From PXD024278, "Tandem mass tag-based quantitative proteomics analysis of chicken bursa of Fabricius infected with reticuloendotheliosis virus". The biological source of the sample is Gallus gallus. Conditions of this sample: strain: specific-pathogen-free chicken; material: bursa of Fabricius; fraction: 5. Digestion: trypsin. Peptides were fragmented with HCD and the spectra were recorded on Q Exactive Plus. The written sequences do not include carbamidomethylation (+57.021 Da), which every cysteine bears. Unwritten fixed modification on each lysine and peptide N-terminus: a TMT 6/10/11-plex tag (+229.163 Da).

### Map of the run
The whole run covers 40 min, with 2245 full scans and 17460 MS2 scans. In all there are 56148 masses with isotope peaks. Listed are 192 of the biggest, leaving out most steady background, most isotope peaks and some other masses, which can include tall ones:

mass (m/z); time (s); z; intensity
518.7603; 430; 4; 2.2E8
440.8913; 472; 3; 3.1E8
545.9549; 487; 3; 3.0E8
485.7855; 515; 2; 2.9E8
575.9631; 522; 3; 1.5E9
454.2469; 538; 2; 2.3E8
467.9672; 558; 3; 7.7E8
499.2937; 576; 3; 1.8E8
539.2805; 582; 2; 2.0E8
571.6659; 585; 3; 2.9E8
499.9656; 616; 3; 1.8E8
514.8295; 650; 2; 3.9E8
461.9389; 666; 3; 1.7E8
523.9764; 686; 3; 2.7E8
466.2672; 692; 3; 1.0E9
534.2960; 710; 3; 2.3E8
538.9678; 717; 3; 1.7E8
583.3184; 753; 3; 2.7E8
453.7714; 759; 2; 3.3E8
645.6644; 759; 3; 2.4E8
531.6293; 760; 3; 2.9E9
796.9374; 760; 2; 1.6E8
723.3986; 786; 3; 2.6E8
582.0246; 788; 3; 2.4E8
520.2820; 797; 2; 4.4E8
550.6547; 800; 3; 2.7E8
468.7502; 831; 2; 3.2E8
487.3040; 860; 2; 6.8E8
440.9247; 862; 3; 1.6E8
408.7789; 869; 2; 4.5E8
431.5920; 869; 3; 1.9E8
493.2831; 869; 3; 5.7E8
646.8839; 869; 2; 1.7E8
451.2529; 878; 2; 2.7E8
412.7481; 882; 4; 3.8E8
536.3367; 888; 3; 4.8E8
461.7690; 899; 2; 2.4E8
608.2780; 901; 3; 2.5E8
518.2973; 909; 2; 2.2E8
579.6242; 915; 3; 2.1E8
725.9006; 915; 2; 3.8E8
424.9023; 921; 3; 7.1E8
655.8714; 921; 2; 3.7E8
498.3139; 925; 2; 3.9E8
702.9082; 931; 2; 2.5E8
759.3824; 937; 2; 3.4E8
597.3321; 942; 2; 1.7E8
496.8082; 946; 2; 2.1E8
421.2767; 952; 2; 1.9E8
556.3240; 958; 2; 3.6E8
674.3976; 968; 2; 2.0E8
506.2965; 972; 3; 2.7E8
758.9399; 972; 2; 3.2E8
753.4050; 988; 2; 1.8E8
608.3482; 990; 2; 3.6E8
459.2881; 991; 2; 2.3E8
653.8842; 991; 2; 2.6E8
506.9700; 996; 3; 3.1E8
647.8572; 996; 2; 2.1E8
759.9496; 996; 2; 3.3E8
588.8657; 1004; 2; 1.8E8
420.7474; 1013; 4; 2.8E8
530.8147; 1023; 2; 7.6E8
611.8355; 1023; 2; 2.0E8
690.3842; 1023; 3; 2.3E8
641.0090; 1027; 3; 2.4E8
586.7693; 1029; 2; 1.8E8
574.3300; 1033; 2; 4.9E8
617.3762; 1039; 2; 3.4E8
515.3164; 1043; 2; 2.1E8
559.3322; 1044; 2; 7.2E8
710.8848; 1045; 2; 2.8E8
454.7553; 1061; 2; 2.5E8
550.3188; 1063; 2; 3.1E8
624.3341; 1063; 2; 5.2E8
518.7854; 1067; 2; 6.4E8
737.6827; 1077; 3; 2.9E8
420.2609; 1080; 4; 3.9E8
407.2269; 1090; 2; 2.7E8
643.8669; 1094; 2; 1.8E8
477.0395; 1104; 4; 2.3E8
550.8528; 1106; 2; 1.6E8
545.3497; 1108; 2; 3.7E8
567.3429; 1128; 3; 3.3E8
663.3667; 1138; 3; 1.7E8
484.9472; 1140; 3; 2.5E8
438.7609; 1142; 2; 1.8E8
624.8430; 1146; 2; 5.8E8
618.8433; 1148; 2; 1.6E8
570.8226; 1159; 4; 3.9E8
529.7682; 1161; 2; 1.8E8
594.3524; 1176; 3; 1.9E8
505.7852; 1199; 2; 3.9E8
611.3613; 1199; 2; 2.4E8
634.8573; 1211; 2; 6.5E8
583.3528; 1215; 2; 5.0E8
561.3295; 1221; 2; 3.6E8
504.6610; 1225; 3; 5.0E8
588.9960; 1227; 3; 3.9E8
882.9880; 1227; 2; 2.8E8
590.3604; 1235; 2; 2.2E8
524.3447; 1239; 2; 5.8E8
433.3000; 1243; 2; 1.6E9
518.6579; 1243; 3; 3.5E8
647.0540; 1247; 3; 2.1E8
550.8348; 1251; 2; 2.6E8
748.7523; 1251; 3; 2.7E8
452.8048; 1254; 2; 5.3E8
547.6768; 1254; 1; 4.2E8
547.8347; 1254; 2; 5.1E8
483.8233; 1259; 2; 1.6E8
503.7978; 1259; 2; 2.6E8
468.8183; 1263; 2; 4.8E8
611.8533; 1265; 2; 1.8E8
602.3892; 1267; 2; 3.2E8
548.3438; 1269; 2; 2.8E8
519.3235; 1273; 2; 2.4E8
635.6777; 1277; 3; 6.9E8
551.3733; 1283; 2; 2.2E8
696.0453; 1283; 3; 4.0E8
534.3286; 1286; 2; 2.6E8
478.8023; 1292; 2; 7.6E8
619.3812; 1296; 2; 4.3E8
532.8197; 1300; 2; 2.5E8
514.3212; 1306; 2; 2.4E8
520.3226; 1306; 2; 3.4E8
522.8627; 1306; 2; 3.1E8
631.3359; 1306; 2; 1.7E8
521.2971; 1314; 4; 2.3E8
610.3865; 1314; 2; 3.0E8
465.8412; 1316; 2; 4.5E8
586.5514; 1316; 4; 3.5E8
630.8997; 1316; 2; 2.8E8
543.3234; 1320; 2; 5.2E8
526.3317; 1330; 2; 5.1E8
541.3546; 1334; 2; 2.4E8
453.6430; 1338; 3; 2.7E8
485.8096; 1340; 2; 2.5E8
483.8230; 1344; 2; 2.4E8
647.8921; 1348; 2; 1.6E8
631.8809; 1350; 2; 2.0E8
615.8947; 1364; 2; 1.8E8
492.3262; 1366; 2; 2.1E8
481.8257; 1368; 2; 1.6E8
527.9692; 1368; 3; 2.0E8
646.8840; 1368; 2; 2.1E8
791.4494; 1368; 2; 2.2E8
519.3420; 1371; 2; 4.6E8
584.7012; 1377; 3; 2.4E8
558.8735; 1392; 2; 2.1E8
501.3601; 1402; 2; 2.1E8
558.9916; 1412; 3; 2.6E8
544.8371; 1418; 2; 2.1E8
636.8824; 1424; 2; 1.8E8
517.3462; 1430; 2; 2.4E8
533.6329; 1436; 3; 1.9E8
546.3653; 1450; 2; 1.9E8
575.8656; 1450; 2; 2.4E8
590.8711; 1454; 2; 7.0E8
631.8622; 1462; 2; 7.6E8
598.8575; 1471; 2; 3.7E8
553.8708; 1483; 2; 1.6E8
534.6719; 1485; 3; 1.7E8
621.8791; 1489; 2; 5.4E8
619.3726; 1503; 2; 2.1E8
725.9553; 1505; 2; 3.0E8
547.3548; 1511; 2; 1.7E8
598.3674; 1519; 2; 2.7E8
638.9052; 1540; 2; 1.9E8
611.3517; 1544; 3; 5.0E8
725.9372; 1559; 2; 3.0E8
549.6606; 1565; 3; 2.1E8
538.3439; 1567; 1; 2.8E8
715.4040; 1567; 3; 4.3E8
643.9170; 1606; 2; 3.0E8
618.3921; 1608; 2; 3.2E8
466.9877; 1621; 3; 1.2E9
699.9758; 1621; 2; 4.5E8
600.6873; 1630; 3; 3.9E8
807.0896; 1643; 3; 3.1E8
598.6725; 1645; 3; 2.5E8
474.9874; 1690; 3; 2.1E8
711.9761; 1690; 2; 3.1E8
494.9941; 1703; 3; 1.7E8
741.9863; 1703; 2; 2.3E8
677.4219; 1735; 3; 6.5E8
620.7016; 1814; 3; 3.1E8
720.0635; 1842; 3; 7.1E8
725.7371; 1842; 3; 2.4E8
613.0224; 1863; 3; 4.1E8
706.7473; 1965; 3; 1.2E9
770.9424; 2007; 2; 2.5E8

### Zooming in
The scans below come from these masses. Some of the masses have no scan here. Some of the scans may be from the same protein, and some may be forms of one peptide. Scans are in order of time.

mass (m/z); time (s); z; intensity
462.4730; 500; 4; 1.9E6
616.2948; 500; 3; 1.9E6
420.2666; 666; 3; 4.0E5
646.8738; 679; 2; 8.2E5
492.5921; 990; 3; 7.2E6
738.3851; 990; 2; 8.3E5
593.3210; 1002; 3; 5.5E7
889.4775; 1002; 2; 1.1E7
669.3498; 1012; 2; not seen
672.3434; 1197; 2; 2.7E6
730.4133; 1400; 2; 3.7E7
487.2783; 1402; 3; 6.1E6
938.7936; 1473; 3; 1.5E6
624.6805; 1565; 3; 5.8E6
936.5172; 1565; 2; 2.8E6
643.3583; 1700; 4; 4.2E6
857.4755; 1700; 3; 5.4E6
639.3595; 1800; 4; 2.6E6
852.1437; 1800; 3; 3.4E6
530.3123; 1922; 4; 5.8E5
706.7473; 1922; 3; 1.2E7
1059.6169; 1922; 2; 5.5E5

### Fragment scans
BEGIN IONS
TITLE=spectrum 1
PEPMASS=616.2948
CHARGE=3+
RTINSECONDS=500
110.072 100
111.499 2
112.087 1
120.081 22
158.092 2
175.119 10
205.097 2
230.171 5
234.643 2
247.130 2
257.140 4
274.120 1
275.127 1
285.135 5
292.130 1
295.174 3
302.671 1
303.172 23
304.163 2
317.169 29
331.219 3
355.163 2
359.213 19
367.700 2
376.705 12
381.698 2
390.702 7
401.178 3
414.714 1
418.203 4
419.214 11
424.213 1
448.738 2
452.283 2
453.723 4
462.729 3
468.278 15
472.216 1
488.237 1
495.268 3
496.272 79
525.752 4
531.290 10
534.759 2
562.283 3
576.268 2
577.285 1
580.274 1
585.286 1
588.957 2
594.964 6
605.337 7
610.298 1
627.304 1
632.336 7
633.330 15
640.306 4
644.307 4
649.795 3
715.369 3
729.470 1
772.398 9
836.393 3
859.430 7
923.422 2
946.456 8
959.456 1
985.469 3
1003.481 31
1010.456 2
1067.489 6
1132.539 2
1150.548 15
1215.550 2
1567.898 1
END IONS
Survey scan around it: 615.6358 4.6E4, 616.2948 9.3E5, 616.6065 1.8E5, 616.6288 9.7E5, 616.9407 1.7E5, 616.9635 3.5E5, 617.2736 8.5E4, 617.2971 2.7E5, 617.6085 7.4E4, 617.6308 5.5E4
Call: EHHFGSSGM[Oxidation]TLNER [high, 99%]
Assigned peaks:
110.072 immonium H
112.087 immonium R-NH3
120.081 immonium F
158.092 y1-NH3+
175.119 y1+
205.097 internal FG
230.171 intact tag
247.130 internal HH-CO
257.140 y4-H2O++
274.120 internal FGS-H2O
275.127 internal HH
285.135 internal HF
292.130 internal FGS
304.163 y2+
317.169 b3++
331.219 a1+
359.213 b1+
381.698 b4-H2O++
390.702 b4++
401.178 y3-NH3+
418.203 y3+
419.214 b5++
453.723 b6-H2O++
462.729 b6++
468.278 a2+
496.272 b2+
525.752 b8-H2O++
531.290 y4+
534.759 b8++
594.964 precursor-CH4SO+++
605.337 a3+
610.298 precursor-H2O+++
632.336 y5+
633.330 b3+
649.795 b10-H2O++
715.369 y6-CH4SO+
772.398 y7-CH4SO+
836.393 y7+
859.430 y8-CH4SO+
923.422 y8+
946.456 y9-CH4SO+
1003.481 y10-CH4SO+
1010.456 y9+
1067.489 y10+
1150.548 y11-CH4SO+
1215.550 b9+

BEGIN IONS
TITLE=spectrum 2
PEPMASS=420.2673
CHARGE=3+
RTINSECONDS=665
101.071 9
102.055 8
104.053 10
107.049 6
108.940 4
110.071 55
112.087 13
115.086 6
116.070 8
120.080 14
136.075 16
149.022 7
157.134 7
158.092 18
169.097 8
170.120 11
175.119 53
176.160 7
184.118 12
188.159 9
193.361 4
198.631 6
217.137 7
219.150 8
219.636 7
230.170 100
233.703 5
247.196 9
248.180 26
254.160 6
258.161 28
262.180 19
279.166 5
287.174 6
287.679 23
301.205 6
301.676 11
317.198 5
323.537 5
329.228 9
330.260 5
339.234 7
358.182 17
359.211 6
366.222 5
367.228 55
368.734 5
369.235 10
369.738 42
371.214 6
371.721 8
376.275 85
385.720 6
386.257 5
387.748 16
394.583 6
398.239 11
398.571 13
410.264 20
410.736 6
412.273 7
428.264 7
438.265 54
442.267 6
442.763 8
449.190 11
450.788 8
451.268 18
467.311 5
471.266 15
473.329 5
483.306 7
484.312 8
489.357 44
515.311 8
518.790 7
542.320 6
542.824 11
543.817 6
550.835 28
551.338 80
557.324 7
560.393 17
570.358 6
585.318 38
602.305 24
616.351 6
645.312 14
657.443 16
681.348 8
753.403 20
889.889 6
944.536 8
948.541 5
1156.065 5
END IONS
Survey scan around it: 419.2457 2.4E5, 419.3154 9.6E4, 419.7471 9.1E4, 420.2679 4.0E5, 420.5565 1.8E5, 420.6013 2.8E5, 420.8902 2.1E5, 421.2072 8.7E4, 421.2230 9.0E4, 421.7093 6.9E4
Call: ERSPALK [high, 99%]
Assigned peaks:
102.055 immonium E
112.087 immonium R-NH3
230.170 intact tag
258.161 b2++
301.676 b3++
329.228 y4++
359.211 b1+
376.275 y1+
385.720 b5++
442.267 b6++
450.788 y6++
489.357 y2+
515.311 b2+
560.393 y3+
585.318 b3-NH3+
657.443 y4+
753.403 b5-NH3+

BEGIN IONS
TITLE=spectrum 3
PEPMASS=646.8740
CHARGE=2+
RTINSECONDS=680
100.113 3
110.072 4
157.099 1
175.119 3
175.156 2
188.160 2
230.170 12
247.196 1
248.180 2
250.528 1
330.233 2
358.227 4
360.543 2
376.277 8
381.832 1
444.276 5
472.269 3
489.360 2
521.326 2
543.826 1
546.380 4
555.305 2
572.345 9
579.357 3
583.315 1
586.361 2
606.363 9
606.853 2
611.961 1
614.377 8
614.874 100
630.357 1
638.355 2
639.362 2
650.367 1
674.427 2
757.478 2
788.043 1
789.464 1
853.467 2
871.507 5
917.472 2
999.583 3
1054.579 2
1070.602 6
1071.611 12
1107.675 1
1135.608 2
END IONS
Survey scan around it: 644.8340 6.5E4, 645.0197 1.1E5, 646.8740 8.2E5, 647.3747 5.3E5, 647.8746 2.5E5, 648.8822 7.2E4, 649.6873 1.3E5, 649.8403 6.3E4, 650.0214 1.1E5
Call: QNM[Oxidation]QGLK [fairly high, 90%]
Assigned peaks:
230.170 intact tag
330.233 a1+
358.227 b1+
376.277 y1+
444.276 a2+
472.269 b2+
489.360 y2+
546.380 y3+
555.305 b3-CH4SO+
614.874 precursor-CH4SO++
638.355 precursor-NH3++
674.427 y4+
757.478 y5-CH4SO+
853.467 b6-CH4SO+
917.472 b6+

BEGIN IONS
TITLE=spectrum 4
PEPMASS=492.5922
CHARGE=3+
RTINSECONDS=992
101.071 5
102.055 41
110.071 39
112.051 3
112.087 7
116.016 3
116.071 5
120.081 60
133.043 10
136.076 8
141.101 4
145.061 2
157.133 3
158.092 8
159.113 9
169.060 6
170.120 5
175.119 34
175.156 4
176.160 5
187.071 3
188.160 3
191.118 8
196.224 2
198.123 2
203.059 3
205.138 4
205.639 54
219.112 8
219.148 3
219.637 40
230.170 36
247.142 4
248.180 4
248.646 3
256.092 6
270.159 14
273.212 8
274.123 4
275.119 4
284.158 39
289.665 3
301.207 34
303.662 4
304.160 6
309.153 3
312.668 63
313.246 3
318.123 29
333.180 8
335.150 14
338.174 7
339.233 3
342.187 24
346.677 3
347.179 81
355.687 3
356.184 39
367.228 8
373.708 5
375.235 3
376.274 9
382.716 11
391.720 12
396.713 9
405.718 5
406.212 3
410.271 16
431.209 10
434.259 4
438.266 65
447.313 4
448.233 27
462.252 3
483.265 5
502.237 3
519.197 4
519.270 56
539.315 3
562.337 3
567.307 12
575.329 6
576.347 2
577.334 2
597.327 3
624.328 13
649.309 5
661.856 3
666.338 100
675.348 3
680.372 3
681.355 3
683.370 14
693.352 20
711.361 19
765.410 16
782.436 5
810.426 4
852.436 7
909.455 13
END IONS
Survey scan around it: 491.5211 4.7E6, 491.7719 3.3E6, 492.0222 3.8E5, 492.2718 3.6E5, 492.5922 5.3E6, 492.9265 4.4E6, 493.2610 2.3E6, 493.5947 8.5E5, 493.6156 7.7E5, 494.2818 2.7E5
Call: AHEGSVFALCR [high, 99%]
Assigned peaks:
102.055 immonium E
110.071 immonium H
112.087 immonium R-NH3
120.081 immonium F
133.043 immonium C(cam)
145.061 internal GS
158.092 y1-NH3+
169.060 internal EG-H2O
175.119 y1+
187.071 internal EG
191.118 internal FA-CO
219.112 internal FA
219.148 internal VF-CO
219.637 b2++
230.170 intact tag
247.142 internal VF
273.212 a1+
274.123 internal LC
284.158 b3++
301.207 b1+
303.662 b4-H2O++
312.668 b4++
318.123 y2-NH3+
335.150 y2+
347.179 b5-H2O++
356.184 b5++
396.713 b6-H2O++
405.718 b6++
410.271 a2+
431.209 y3-NH3+
438.266 b2+
448.233 y3+
519.270 y4+
539.315 a3+
567.307 b3+
624.328 b4+
649.309 y5-NH3+
666.338 y5+
683.370 a5+
693.352 b5-H2O+
711.361 b5+
765.410 y6+
782.436 a6+
810.426 b6+
852.436 y7+
909.455 y8+

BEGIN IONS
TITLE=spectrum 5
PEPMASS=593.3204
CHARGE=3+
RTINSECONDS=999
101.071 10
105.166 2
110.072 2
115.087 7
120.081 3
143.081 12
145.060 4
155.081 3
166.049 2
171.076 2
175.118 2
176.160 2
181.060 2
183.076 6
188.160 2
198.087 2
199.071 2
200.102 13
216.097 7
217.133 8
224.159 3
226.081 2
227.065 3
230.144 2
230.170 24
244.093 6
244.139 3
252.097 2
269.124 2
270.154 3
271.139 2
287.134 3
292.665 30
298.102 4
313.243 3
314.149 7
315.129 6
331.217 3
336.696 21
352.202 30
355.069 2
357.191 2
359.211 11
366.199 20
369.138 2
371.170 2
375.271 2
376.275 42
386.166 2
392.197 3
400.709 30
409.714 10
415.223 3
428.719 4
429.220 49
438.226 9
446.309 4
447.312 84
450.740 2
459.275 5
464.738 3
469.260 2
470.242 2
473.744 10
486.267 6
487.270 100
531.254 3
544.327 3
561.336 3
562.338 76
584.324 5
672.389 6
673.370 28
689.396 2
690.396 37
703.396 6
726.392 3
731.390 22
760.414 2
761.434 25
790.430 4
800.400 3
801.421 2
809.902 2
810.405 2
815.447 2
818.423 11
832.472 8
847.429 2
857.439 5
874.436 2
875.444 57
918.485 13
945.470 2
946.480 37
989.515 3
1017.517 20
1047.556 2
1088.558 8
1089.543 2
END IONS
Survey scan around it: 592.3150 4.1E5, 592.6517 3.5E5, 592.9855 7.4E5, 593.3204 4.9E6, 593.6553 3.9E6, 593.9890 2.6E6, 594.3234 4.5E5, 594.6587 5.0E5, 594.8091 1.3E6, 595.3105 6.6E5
Call: EQPFSGAAAQDAK [high, 99%]
Assigned peaks:
101.071 immonium Q
115.087 internal AA-CO
120.081 immonium F
143.081 internal AA
145.060 internal SG
198.087 internal SGA-H2O
200.102 internal AQ
216.097 internal SGA
224.159 y2++
230.170 intact tag
244.093 internal QD
271.139 internal AAQ
287.134 internal SGAA
315.129 internal AQD
331.217 a1+
336.696 y4-H2O++
359.211 b1+
376.275 y1+
386.166 internal AAQD
447.312 y2+
459.275 a2+
469.260 b2-H2O+
470.242 b2-NH3+
487.270 b2+
531.254 internal PFSGAA
544.327 y3-H2O+
562.338 y3+
584.324 b3+
672.389 y4-H2O+
673.370 y4-NH3+
690.396 y4+
703.396 a4+
731.390 b4+
761.434 y5+
790.430 a5+
815.447 y6-NH3+
818.423 b5+
832.472 y6+
857.439 b6-H2O+
875.444 b6+
918.485 a7+
946.480 b7+
1017.517 b8+
1047.556 y9+
1088.558 b9+

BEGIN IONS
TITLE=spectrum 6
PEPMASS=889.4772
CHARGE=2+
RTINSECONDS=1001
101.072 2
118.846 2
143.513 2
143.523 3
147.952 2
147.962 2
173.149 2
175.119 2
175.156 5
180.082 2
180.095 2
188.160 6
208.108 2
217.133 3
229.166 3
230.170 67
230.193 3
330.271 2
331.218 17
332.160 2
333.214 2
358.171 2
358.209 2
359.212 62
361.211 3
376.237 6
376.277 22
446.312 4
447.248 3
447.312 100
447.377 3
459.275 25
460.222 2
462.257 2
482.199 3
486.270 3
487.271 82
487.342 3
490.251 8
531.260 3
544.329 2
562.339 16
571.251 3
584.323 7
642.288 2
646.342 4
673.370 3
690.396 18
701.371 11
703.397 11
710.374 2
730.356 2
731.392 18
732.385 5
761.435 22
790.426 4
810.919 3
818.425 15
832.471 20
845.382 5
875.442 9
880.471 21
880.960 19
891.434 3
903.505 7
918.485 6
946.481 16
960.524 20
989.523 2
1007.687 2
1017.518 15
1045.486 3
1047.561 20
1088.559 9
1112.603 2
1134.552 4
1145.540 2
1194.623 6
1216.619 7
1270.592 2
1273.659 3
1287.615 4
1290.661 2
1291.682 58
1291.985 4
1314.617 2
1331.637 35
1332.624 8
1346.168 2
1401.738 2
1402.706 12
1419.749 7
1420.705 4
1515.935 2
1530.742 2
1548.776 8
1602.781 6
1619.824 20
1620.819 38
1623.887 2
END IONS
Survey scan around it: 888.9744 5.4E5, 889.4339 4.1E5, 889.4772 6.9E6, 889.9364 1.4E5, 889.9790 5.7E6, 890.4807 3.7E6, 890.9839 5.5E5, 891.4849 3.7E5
The same neutral mass as scan 5, in a different charge state and at about the same time. The peaks in common include scan 5's b9+, y1+, y2+, y3+, y4+, y5+, y6+ and y9+.
Call: EQPFSGAAAQDAK [high, 99%]
Assigned peaks:
101.072 immonium Q
230.170 intact tag
331.218 a1+
332.160 internal PFS
359.212 b1+
376.277 y1+
447.312 y2+
459.275 a2+
487.271 b2+
544.329 y3-H2O+
562.339 y3+
584.323 b3+
646.342 y11++
673.370 y4-NH3+
690.396 y4+
701.371 y12-H2O++
703.397 a4+
710.374 y12++
731.392 b4+
761.435 y5+
790.426 a5+
818.425 b5+
832.471 y6+
875.442 b6+
880.471 precursor-H2O++
880.960 precursor-NH3++
903.505 y7+
918.485 a7+
946.481 b7+
960.524 y8+
989.523 a8+
1017.518 b8+
1047.561 y9+
1088.559 b9+
1194.623 y10+
1216.619 b10+
1273.659 y11-H2O+
1291.682 y11+
1314.617 b11-NH3+
1331.637 b11+
1401.738 y12-H2O+
1419.749 y12+

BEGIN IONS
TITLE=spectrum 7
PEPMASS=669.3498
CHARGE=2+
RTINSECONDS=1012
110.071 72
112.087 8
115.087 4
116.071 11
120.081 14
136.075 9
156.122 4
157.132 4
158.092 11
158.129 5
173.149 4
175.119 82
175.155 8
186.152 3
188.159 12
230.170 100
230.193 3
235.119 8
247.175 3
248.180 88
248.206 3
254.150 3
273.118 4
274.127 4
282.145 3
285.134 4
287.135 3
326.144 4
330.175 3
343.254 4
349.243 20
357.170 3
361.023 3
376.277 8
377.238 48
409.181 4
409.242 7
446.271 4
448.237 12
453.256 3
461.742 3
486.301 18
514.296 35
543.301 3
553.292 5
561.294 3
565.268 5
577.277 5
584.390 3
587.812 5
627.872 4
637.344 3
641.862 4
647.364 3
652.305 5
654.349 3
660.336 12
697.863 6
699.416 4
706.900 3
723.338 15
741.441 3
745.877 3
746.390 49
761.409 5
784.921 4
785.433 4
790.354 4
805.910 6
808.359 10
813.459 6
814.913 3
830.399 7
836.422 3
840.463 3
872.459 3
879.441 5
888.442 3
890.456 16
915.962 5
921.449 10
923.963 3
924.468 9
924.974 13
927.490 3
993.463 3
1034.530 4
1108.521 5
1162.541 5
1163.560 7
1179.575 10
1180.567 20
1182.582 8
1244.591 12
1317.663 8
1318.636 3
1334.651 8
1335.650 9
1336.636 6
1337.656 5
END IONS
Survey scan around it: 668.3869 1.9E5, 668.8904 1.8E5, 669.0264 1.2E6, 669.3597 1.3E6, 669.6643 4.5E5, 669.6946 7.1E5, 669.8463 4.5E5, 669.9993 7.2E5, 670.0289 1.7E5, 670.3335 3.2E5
Call: W[Dioxidation]ESGSLLER [fairly high, 90%]
Assigned peaks:
112.087 immonium R-NH3
158.092 y1-NH3+
175.119 y1+
230.170 intact tag
287.135 y2-NH3+
448.237 b1+
577.277 b2+
660.336 precursor-H2O++
761.409 y7+
790.354 b5-H2O+
808.359 b5+
872.459 y8-H2O+
890.456 y8+
921.449 b6+
1034.530 b7+
1163.560 b8+

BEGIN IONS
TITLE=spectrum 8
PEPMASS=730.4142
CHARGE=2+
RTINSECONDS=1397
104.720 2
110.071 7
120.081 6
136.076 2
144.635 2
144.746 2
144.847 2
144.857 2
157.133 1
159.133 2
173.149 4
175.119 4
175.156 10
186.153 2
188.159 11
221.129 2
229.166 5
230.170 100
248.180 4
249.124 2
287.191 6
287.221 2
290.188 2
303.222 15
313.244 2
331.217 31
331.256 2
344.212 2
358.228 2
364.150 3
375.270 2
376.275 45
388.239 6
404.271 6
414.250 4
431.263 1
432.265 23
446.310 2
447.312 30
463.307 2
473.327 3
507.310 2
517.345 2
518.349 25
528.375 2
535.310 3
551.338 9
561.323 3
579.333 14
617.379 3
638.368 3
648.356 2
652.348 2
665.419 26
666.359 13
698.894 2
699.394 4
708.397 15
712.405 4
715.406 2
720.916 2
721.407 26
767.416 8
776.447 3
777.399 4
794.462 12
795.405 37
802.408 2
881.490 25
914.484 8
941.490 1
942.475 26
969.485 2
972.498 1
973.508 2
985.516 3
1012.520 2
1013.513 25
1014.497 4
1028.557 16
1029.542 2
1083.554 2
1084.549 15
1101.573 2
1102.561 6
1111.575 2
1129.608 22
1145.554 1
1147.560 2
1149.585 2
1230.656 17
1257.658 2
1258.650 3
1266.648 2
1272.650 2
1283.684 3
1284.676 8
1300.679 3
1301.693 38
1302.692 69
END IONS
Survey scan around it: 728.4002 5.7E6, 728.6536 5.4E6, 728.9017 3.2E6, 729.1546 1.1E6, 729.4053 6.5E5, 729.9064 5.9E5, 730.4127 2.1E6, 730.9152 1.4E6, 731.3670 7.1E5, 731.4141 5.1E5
Call: TTFSEFAAK [high, 99%]
Assigned peaks:
120.081 immonium F
221.129 internal TF-CO
230.170 intact tag
249.124 internal TF
303.222 a1+
331.217 b1+
364.150 internal FSE
376.275 y1+
404.271 a2+
414.250 b2-H2O+
432.265 b2+
447.312 y2+
518.349 y3+
551.338 a3+
561.323 b3-H2O+
579.333 b3+
638.368 a4+
648.356 b4-H2O+
665.419 y4+
666.359 b4+
721.407 precursor-H2O++
767.416 a5+
776.447 y5-H2O+
777.399 b5-H2O+
794.462 y5+
795.405 b5+
881.490 y6+
914.484 a6+
942.475 b6+
985.516 a7+
1013.513 b7+
1028.557 y7+
1084.549 b8+
1129.608 y8+

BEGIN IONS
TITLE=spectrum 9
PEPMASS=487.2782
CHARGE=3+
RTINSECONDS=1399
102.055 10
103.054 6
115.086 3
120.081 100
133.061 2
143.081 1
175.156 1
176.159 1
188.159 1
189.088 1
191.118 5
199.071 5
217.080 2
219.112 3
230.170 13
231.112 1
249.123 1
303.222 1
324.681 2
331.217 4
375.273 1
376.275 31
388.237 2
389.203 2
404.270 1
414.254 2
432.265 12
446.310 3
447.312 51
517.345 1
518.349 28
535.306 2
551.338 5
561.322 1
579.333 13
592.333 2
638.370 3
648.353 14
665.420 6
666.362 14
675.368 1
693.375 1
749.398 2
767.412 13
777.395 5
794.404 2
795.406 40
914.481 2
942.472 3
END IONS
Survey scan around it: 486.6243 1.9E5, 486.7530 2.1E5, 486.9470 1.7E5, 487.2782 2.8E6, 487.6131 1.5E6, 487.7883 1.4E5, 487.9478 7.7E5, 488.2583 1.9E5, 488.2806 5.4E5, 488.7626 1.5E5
The same neutral mass as scan 8, in a different charge state and at about the same time. The peaks in common include that scan's b3+, b4+, b5+, b6+, y1+, y2+, y3+ and y4+.
Call: TTFSEFAAK [high, 99%]
Assigned peaks:
102.055 immonium E
115.086 internal AA-CO
120.081 immonium F
143.081 internal AA
189.088 internal SE-CO
191.118 internal FA-CO
199.071 internal SE-H2O
217.080 internal SE
219.112 internal FA
230.170 intact tag
231.112 internal TF-H2O
249.123 internal TF
303.222 a1+
331.217 b1+
376.275 y1+
404.270 a2+
414.254 b2-H2O+
432.265 b2+
447.312 y2+
518.349 y3+
551.338 a3+
561.322 b3-H2O+
579.333 b3+
638.370 a4+
648.353 b4-H2O+
665.420 y4+
666.362 b4+
767.412 a5+
777.395 b5-H2O+
795.406 b5+
914.481 a6+
942.472 b6+

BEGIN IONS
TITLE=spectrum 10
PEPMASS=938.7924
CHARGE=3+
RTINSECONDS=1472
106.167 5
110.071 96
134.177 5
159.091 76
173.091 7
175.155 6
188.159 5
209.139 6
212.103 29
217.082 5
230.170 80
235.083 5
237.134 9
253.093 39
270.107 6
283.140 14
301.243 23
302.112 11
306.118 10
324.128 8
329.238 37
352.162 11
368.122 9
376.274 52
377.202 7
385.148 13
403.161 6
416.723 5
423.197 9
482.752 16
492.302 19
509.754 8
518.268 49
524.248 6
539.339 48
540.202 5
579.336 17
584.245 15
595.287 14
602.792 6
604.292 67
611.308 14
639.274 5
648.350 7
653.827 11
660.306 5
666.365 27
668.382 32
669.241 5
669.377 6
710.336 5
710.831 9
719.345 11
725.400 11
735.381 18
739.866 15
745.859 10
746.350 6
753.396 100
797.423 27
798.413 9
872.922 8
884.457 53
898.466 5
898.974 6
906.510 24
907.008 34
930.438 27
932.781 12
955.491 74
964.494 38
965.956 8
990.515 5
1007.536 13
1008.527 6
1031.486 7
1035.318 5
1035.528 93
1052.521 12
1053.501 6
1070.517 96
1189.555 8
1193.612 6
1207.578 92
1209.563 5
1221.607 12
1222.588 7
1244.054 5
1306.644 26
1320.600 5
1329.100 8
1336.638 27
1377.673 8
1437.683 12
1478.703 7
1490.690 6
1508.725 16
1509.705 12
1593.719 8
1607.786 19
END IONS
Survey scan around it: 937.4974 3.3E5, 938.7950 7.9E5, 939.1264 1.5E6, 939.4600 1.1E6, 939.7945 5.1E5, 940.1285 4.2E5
Call: VYSSSPNAWDTAVHDASEEYK [high, 99%]
Assigned peaks:
110.071 immonium H
159.091 immonium W
173.091 internal TA
209.139 internal VH-CO
212.103 internal PN
217.082 internal DT
230.170 intact tag
237.134 internal VH
253.093 internal HD
283.140 internal PNA
301.243 a1+
302.112 internal WD
324.128 internal HDA
329.238 b1+
352.162 internal VHD
376.274 y1+
385.148 internal WDT-H2O
403.161 internal WDT
423.197 internal AVHD
492.302 b2+
539.339 y2+
579.336 b3+
584.245 internal PNAWD
595.287 y8-H2O++
604.292 y8++
648.350 b4-H2O+
653.827 y9++
666.365 b4+
668.382 y3+
725.400 a5+
735.381 b5-H2O+
739.866 y11++
753.396 b5+
797.423 y4+
872.922 b14++
884.457 y5+
930.438 b15++
932.781 precursor-H2O+++
955.491 y6+
964.494 b7+
965.956 b16++
1007.536 a8+
1031.486 y16++
1035.528 b8+
1053.501 y7-NH3+
1070.517 y7+
1193.612 a9+
1207.578 y8+
1221.607 b9+
1306.644 y9+
1336.638 b10+
1377.673 y10+
1437.683 b11+
1508.725 b12+
1607.786 b13+

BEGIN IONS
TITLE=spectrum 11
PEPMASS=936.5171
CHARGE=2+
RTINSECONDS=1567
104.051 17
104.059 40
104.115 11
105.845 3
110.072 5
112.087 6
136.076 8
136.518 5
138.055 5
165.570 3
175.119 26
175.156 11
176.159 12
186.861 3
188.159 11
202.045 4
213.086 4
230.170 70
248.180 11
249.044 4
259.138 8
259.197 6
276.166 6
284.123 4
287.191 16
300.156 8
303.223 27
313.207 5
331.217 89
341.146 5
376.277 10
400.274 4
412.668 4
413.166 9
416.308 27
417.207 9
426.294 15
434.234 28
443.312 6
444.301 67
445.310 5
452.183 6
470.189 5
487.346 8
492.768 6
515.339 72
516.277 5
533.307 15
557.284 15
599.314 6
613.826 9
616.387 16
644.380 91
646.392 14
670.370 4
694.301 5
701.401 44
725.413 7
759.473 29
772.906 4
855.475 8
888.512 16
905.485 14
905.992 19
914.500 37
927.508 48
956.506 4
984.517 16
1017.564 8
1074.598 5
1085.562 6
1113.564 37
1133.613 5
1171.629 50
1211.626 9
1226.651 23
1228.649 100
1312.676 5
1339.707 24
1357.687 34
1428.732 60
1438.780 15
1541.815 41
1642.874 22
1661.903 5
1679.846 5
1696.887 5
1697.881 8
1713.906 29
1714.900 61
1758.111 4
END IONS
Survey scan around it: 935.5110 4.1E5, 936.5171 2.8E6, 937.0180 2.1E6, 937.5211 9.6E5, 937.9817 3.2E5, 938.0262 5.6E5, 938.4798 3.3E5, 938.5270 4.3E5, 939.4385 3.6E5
Call: TIAEGPGEELLVGTTR [high, 99%]
Assigned peaks:
112.087 immonium R-NH3
175.119 y1+
230.170 intact tag
259.138 y2-NH3+
276.166 y2+
284.123 internal EGP
303.223 a1+
331.217 b1+
341.146 internal EGPG
413.166 internal PGEE
416.308 a2+
417.207 y4-NH3+
426.294 b2-H2O+
434.234 y4+
444.301 b2+
487.346 a3+
515.339 b3+
516.277 y5-NH3+
533.307 y5+
616.387 a4+
644.380 b4+
646.392 y6+
701.401 b5+
759.473 y7+
855.475 b7+
888.512 y8+
927.508 precursor-H2O++
984.517 b8+
1017.564 y9+
1085.562 a9+
1113.564 b9+
1171.629 y11+
1211.626 y12-NH3+
1226.651 b10+
1228.649 y12+
1357.687 y13+
1428.732 y14+
1438.780 b12+
1541.815 y15+

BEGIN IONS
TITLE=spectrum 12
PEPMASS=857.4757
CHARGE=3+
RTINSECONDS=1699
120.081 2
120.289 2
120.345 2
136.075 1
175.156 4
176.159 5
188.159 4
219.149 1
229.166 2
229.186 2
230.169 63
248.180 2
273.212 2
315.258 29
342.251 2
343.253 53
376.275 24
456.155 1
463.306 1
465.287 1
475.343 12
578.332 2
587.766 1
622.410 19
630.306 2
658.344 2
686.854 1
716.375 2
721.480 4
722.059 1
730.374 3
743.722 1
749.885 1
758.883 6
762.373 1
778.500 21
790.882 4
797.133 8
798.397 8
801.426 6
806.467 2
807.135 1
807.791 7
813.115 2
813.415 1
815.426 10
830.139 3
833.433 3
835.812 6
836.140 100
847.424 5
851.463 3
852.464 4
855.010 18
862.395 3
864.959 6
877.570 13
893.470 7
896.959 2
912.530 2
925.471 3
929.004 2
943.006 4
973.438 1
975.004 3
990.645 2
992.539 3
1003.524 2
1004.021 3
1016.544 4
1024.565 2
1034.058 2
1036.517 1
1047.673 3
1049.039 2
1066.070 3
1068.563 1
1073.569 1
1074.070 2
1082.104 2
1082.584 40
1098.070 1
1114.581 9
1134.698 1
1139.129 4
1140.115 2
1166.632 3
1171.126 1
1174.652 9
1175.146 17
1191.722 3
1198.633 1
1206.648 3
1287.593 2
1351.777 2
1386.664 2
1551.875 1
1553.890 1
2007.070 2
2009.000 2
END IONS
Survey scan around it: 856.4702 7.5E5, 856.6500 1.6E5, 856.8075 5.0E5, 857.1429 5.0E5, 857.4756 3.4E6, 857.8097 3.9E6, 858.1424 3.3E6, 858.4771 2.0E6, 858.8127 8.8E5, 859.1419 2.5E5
Call: LPM[Oxidation]CDKCGSGIVGVFVK [high, 99%]
Assigned peaks:
120.081 immonium F
230.169 intact tag
315.258 a1+
343.253 b1+
376.275 y1+
475.343 y2+
622.410 y3+
721.480 y4+
762.373 b9++
778.500 y5+
790.882 b10++
798.397 b5-CH4SO+
836.140 precursor-CH4SO+++
847.424 b11++
851.463 precursor-H2O+++
855.010 y12++
862.395 b5+
877.570 y6+
896.959 b12++
912.530 y13++
925.471 b13++
975.004 b14++
990.645 y7+
992.539 y14++
1047.673 y8+
1082.584 y16-CH4SO++
1098.070 b16++
1114.581 y16++
1134.698 y9+
1191.722 y10+

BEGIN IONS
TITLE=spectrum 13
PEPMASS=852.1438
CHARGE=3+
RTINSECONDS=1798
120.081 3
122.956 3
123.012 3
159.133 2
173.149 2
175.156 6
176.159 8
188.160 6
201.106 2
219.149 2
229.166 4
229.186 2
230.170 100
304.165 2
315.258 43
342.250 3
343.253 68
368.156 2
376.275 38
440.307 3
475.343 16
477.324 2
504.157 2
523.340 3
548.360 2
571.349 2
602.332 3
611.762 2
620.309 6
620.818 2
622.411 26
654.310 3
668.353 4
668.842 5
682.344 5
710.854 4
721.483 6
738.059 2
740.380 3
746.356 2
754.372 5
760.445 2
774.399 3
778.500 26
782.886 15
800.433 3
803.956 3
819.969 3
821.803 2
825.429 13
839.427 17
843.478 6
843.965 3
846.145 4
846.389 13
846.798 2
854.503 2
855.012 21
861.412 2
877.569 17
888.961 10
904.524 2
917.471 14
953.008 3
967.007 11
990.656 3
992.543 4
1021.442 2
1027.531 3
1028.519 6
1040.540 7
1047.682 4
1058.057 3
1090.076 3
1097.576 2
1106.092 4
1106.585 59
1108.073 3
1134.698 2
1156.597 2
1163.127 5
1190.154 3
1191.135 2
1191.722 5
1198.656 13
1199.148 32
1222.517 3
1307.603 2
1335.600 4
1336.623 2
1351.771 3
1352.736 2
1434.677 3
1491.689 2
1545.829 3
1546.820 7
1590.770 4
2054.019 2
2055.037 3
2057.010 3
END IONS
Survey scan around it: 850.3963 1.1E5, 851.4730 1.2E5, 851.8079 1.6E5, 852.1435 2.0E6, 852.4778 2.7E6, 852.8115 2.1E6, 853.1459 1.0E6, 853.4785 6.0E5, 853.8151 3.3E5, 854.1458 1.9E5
Compared with scan 12, the neutral mass is about 16.00 Da lighter. The peaks in common include that scan's y5+, y6+, y7+, y8+, y9+, y10+, y12++ and y14++. Moved by the same mass, divided by the ion's charge: that scan's b9++ to 754.372, b10++ to 782.886, b11++ to 839.427, b12++ to 888.961, b13++ to 917.471.
Call: LPMCDKCGSGIVGVFVK [high, 99%]
Assigned peaks:
120.081 immonium F
230.170 intact tag
304.165 internal GVF
315.258 a1+
343.253 b1+
376.275 y1+
440.307 b2+
475.343 y2+
504.157 internal PMCD
571.349 b3+
602.332 b6++
622.411 y3+
682.344 b7++
710.854 b8++
721.483 y4+
738.059 y16+++
754.372 b9++
778.500 y5+
782.886 b10++
839.427 b11++
846.145 precursor-H2O+++
855.012 y12++
861.412 internal PMCDK
877.569 y6+
888.961 b12++
917.471 b13++
967.007 b14++
990.656 y7+
992.543 y14++
1021.442 internal PMCDKC
1040.540 b15++
1047.682 y8+
1058.057 y15++
1090.076 b16++
1097.576 y16-H2O++
1106.585 y16++
1134.698 y9+
1191.722 y10+
1351.771 y11+

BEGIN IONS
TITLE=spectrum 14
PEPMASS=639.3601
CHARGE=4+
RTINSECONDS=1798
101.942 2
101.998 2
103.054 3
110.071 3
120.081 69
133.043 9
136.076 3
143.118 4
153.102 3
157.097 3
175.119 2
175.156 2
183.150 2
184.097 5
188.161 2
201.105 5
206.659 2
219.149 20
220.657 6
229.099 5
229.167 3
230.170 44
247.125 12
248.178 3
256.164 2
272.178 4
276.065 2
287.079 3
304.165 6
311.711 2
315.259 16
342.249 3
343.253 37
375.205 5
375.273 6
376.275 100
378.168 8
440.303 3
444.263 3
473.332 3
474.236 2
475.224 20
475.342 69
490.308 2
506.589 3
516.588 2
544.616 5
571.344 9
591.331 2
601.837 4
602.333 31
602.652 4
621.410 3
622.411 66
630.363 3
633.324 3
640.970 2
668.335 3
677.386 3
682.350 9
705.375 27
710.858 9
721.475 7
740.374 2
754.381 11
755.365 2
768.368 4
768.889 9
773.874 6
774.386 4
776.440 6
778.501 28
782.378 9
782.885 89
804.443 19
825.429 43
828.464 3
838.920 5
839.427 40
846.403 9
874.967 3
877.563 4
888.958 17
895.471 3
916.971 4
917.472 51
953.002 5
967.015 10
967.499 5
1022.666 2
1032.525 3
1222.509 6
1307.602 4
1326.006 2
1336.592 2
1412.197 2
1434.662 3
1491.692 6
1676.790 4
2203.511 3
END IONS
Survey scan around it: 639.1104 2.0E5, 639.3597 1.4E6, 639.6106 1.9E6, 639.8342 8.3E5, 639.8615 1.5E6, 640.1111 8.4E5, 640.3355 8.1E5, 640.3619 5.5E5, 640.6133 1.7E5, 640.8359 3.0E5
The same neutral mass as scan 13, in a different charge state and at about the same time. The peaks in common include that scan's b13++, b14++, y1+, y2+, y3+, y4+, y5+ and y6+.
Call: LPMCDKCGSGIVGVFVK [high, 99%]
Assigned peaks:
120.081 immonium F
133.043 immonium C(cam)
157.097 internal VG
201.105 internal PM-CO
229.099 internal PM
230.170 intact tag
256.164 internal VGV
276.065 internal CD
304.165 internal GVF
311.711 y3++
315.259 a1+
343.253 b1+
376.275 y1+
440.303 b2+
475.342 y2+
571.344 b3+
602.333 b6++
622.411 y3+
633.324 internal CDK
682.350 b7++
710.858 b8++
721.475 y4+
754.381 b9++
773.874 b10-H2O++
778.501 y5+
782.885 b10++
839.427 b11++
846.403 b5+
877.563 y6+
888.958 b12++
917.472 b13++
967.015 b14++

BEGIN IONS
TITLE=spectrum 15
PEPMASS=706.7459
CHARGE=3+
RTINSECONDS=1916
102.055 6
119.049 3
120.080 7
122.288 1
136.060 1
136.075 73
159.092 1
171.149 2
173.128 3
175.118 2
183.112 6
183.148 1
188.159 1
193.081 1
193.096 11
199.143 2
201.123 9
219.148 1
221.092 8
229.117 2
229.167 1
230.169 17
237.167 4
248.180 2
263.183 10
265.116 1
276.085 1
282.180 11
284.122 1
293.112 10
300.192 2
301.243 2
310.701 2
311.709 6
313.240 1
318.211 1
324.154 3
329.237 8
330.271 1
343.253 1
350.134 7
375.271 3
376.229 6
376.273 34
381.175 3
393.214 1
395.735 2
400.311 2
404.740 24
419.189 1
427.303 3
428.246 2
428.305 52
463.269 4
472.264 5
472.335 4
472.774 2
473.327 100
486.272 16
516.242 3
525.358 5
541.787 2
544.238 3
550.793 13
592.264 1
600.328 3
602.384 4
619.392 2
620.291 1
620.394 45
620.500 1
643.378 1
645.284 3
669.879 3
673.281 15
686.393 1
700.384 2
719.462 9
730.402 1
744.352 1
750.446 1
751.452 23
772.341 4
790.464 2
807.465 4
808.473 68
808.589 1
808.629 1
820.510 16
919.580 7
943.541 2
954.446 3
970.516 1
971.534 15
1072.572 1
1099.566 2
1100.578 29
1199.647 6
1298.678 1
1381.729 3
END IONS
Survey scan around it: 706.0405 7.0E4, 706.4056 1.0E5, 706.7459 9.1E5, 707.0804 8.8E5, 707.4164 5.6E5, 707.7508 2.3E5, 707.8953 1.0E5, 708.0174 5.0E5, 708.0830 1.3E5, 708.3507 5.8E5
Call: VVPPEGYEVVTVFPK [high, 99%]
Assigned peaks:
102.055 immonium E
120.080 immonium F
136.075 immonium Y
171.149 internal VV-CO
173.128 internal VT-CO
183.112 internal VT-H2O
193.096 internal GY-CO
199.143 internal VV
201.123 internal VT
221.092 internal GY
229.117 internal EV
230.169 intact tag
237.167 y2++
265.116 internal YE-CO
282.180 internal VVT-H2O
284.122 internal PEG
293.112 internal YE
300.192 internal VVT
301.243 a1+
310.701 y3++
324.154 internal PPE
329.237 b1+
350.134 internal EGY
376.273 y1+
381.175 internal PPEG
400.311 a2+
428.305 b2+
473.327 y2+
525.358 b3+
544.238 internal PPEGY
602.384 y3-H2O+
620.394 y3+
673.281 internal PPEGYE
719.462 y4+
751.452 b5+
790.464 b6-H2O+
808.473 b6+
820.510 y5+
919.580 y6+
943.541 a7+
971.534 b7+
1100.578 b8+
1199.647 b9+

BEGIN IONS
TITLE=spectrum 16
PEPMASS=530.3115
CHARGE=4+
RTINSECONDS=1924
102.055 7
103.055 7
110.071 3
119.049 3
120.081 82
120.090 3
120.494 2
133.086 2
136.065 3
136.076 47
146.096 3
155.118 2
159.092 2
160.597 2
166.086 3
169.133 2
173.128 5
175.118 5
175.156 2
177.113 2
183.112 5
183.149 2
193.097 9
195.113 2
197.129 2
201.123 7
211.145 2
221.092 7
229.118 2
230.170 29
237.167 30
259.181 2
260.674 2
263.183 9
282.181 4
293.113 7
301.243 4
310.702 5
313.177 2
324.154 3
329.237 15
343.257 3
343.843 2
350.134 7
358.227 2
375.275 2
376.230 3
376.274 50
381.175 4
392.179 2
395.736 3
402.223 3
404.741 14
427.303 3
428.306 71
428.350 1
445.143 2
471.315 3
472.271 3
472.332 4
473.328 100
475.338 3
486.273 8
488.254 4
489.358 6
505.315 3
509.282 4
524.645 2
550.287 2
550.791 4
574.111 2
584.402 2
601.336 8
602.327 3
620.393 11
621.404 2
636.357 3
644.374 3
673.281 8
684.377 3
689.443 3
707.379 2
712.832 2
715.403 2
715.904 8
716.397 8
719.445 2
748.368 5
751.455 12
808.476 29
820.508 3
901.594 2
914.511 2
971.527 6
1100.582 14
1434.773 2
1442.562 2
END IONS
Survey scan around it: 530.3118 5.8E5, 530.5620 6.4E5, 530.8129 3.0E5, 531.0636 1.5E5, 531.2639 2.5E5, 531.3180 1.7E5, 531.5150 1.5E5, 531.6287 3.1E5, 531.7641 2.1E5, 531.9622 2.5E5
The same neutral mass as scan 15, in a different charge state and at about the same time. Recurring here: that scan's b7+, b8+, y1+, y2+, y2++, y3+, y3++ and y5+.
Call: VVPPEGYEVVTVFPK [high, 99%]
Assigned peaks:
102.055 immonium E
120.081 immonium F
136.076 immonium Y
169.133 internal VP-CO
173.128 internal VT-CO
183.112 internal VT-H2O
193.097 internal GY-CO
195.113 internal PP
197.129 internal VP
201.123 internal VT
221.092 internal GY
229.118 internal EV
230.170 intact tag
237.167 y2++
293.113 internal YE
301.243 a1+
310.702 y3++
324.154 internal PPE
329.237 b1+
350.134 internal EGY
376.274 y1+
381.175 internal PPEG
392.179 internal YEV
428.306 b2+
473.328 y2+
620.393 y3+
673.281 internal PPEGYE
751.455 b5+
808.476 b6+
820.508 y5+
971.527 b7+
1100.582 b8+

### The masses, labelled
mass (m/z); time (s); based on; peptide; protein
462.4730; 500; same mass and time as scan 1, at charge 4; EHHFGSSGM[Oxidation]TLNER; THRAP3
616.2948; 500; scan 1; EHHFGSSGM[Oxidation]TLNER; THRAP3
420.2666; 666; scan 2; ERSPALK; THRAP3
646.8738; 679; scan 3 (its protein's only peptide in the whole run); QNM[Oxidation]QGLK; LTV1 (rests on one peptide)
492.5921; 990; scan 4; AHEGSVFALCR; EML3
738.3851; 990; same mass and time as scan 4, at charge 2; AHEGSVFALCR; EML3
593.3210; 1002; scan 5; EQPFSGAAAQDAK; THRAP3
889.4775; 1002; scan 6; EQPFSGAAAQDAK; THRAP3
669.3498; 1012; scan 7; W[Dioxidation]ESGSLLER; TCERG1
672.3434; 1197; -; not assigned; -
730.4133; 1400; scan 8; TTFSEFAAK; TCERG1
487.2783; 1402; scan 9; TTFSEFAAK; TCERG1
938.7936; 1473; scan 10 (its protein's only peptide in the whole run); VYSSSPNAWDTAVHDASEEYK; TMEM222 (rests on one peptide)
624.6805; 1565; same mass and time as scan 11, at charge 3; TIAEGPGEELLVGTTR; EML3
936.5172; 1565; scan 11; TIAEGPGEELLVGTTR; EML3
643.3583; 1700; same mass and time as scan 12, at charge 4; LPM[Oxidation]CDKCGSGIVGVFVK; PDLIM1
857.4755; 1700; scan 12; LPM[Oxidation]CDKCGSGIVGVFVK; PDLIM1
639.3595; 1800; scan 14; LPMCDKCGSGIVGVFVK; PDLIM1
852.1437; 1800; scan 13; LPMCDKCGSGIVGVFVK; PDLIM1
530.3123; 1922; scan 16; VVPPEGYEVVTVFPK; PDLIM1
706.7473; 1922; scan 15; VVPPEGYEVVTVFPK; PDLIM1
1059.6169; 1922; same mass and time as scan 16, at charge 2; VVPPEGYEVVTVFPK; PDLIM1

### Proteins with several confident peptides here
- Scans 1, 2, 5 and 6: 3 peptides of Thyroid hormone receptor associated protein 3 (THRAP3, F1NY54). These scans cover residues 203-215, 246-252 and 652-665 of its 966 residues.
- Scans 4 and 11: 2 peptides of EMAP like 3 (EML3, A0A8V0XCG9). These scans cover residues 630-640 and 680-695 of its 996 residues.
- Scans 7, 8 and 9: 2 peptides of Transcription elongation regulator 1 (TCERG1, A0A8V0YLI3). These scans cover residues 642-650 and 828-836 of its 995 residues.
- Scans 12, 13, 14, 15 and 16: 2 peptides of PDZ and LIM domain 1 (PDLIM1, A0A8V0ZLR0). These scans cover residues 313-329 and 371-385 of its 385 residues.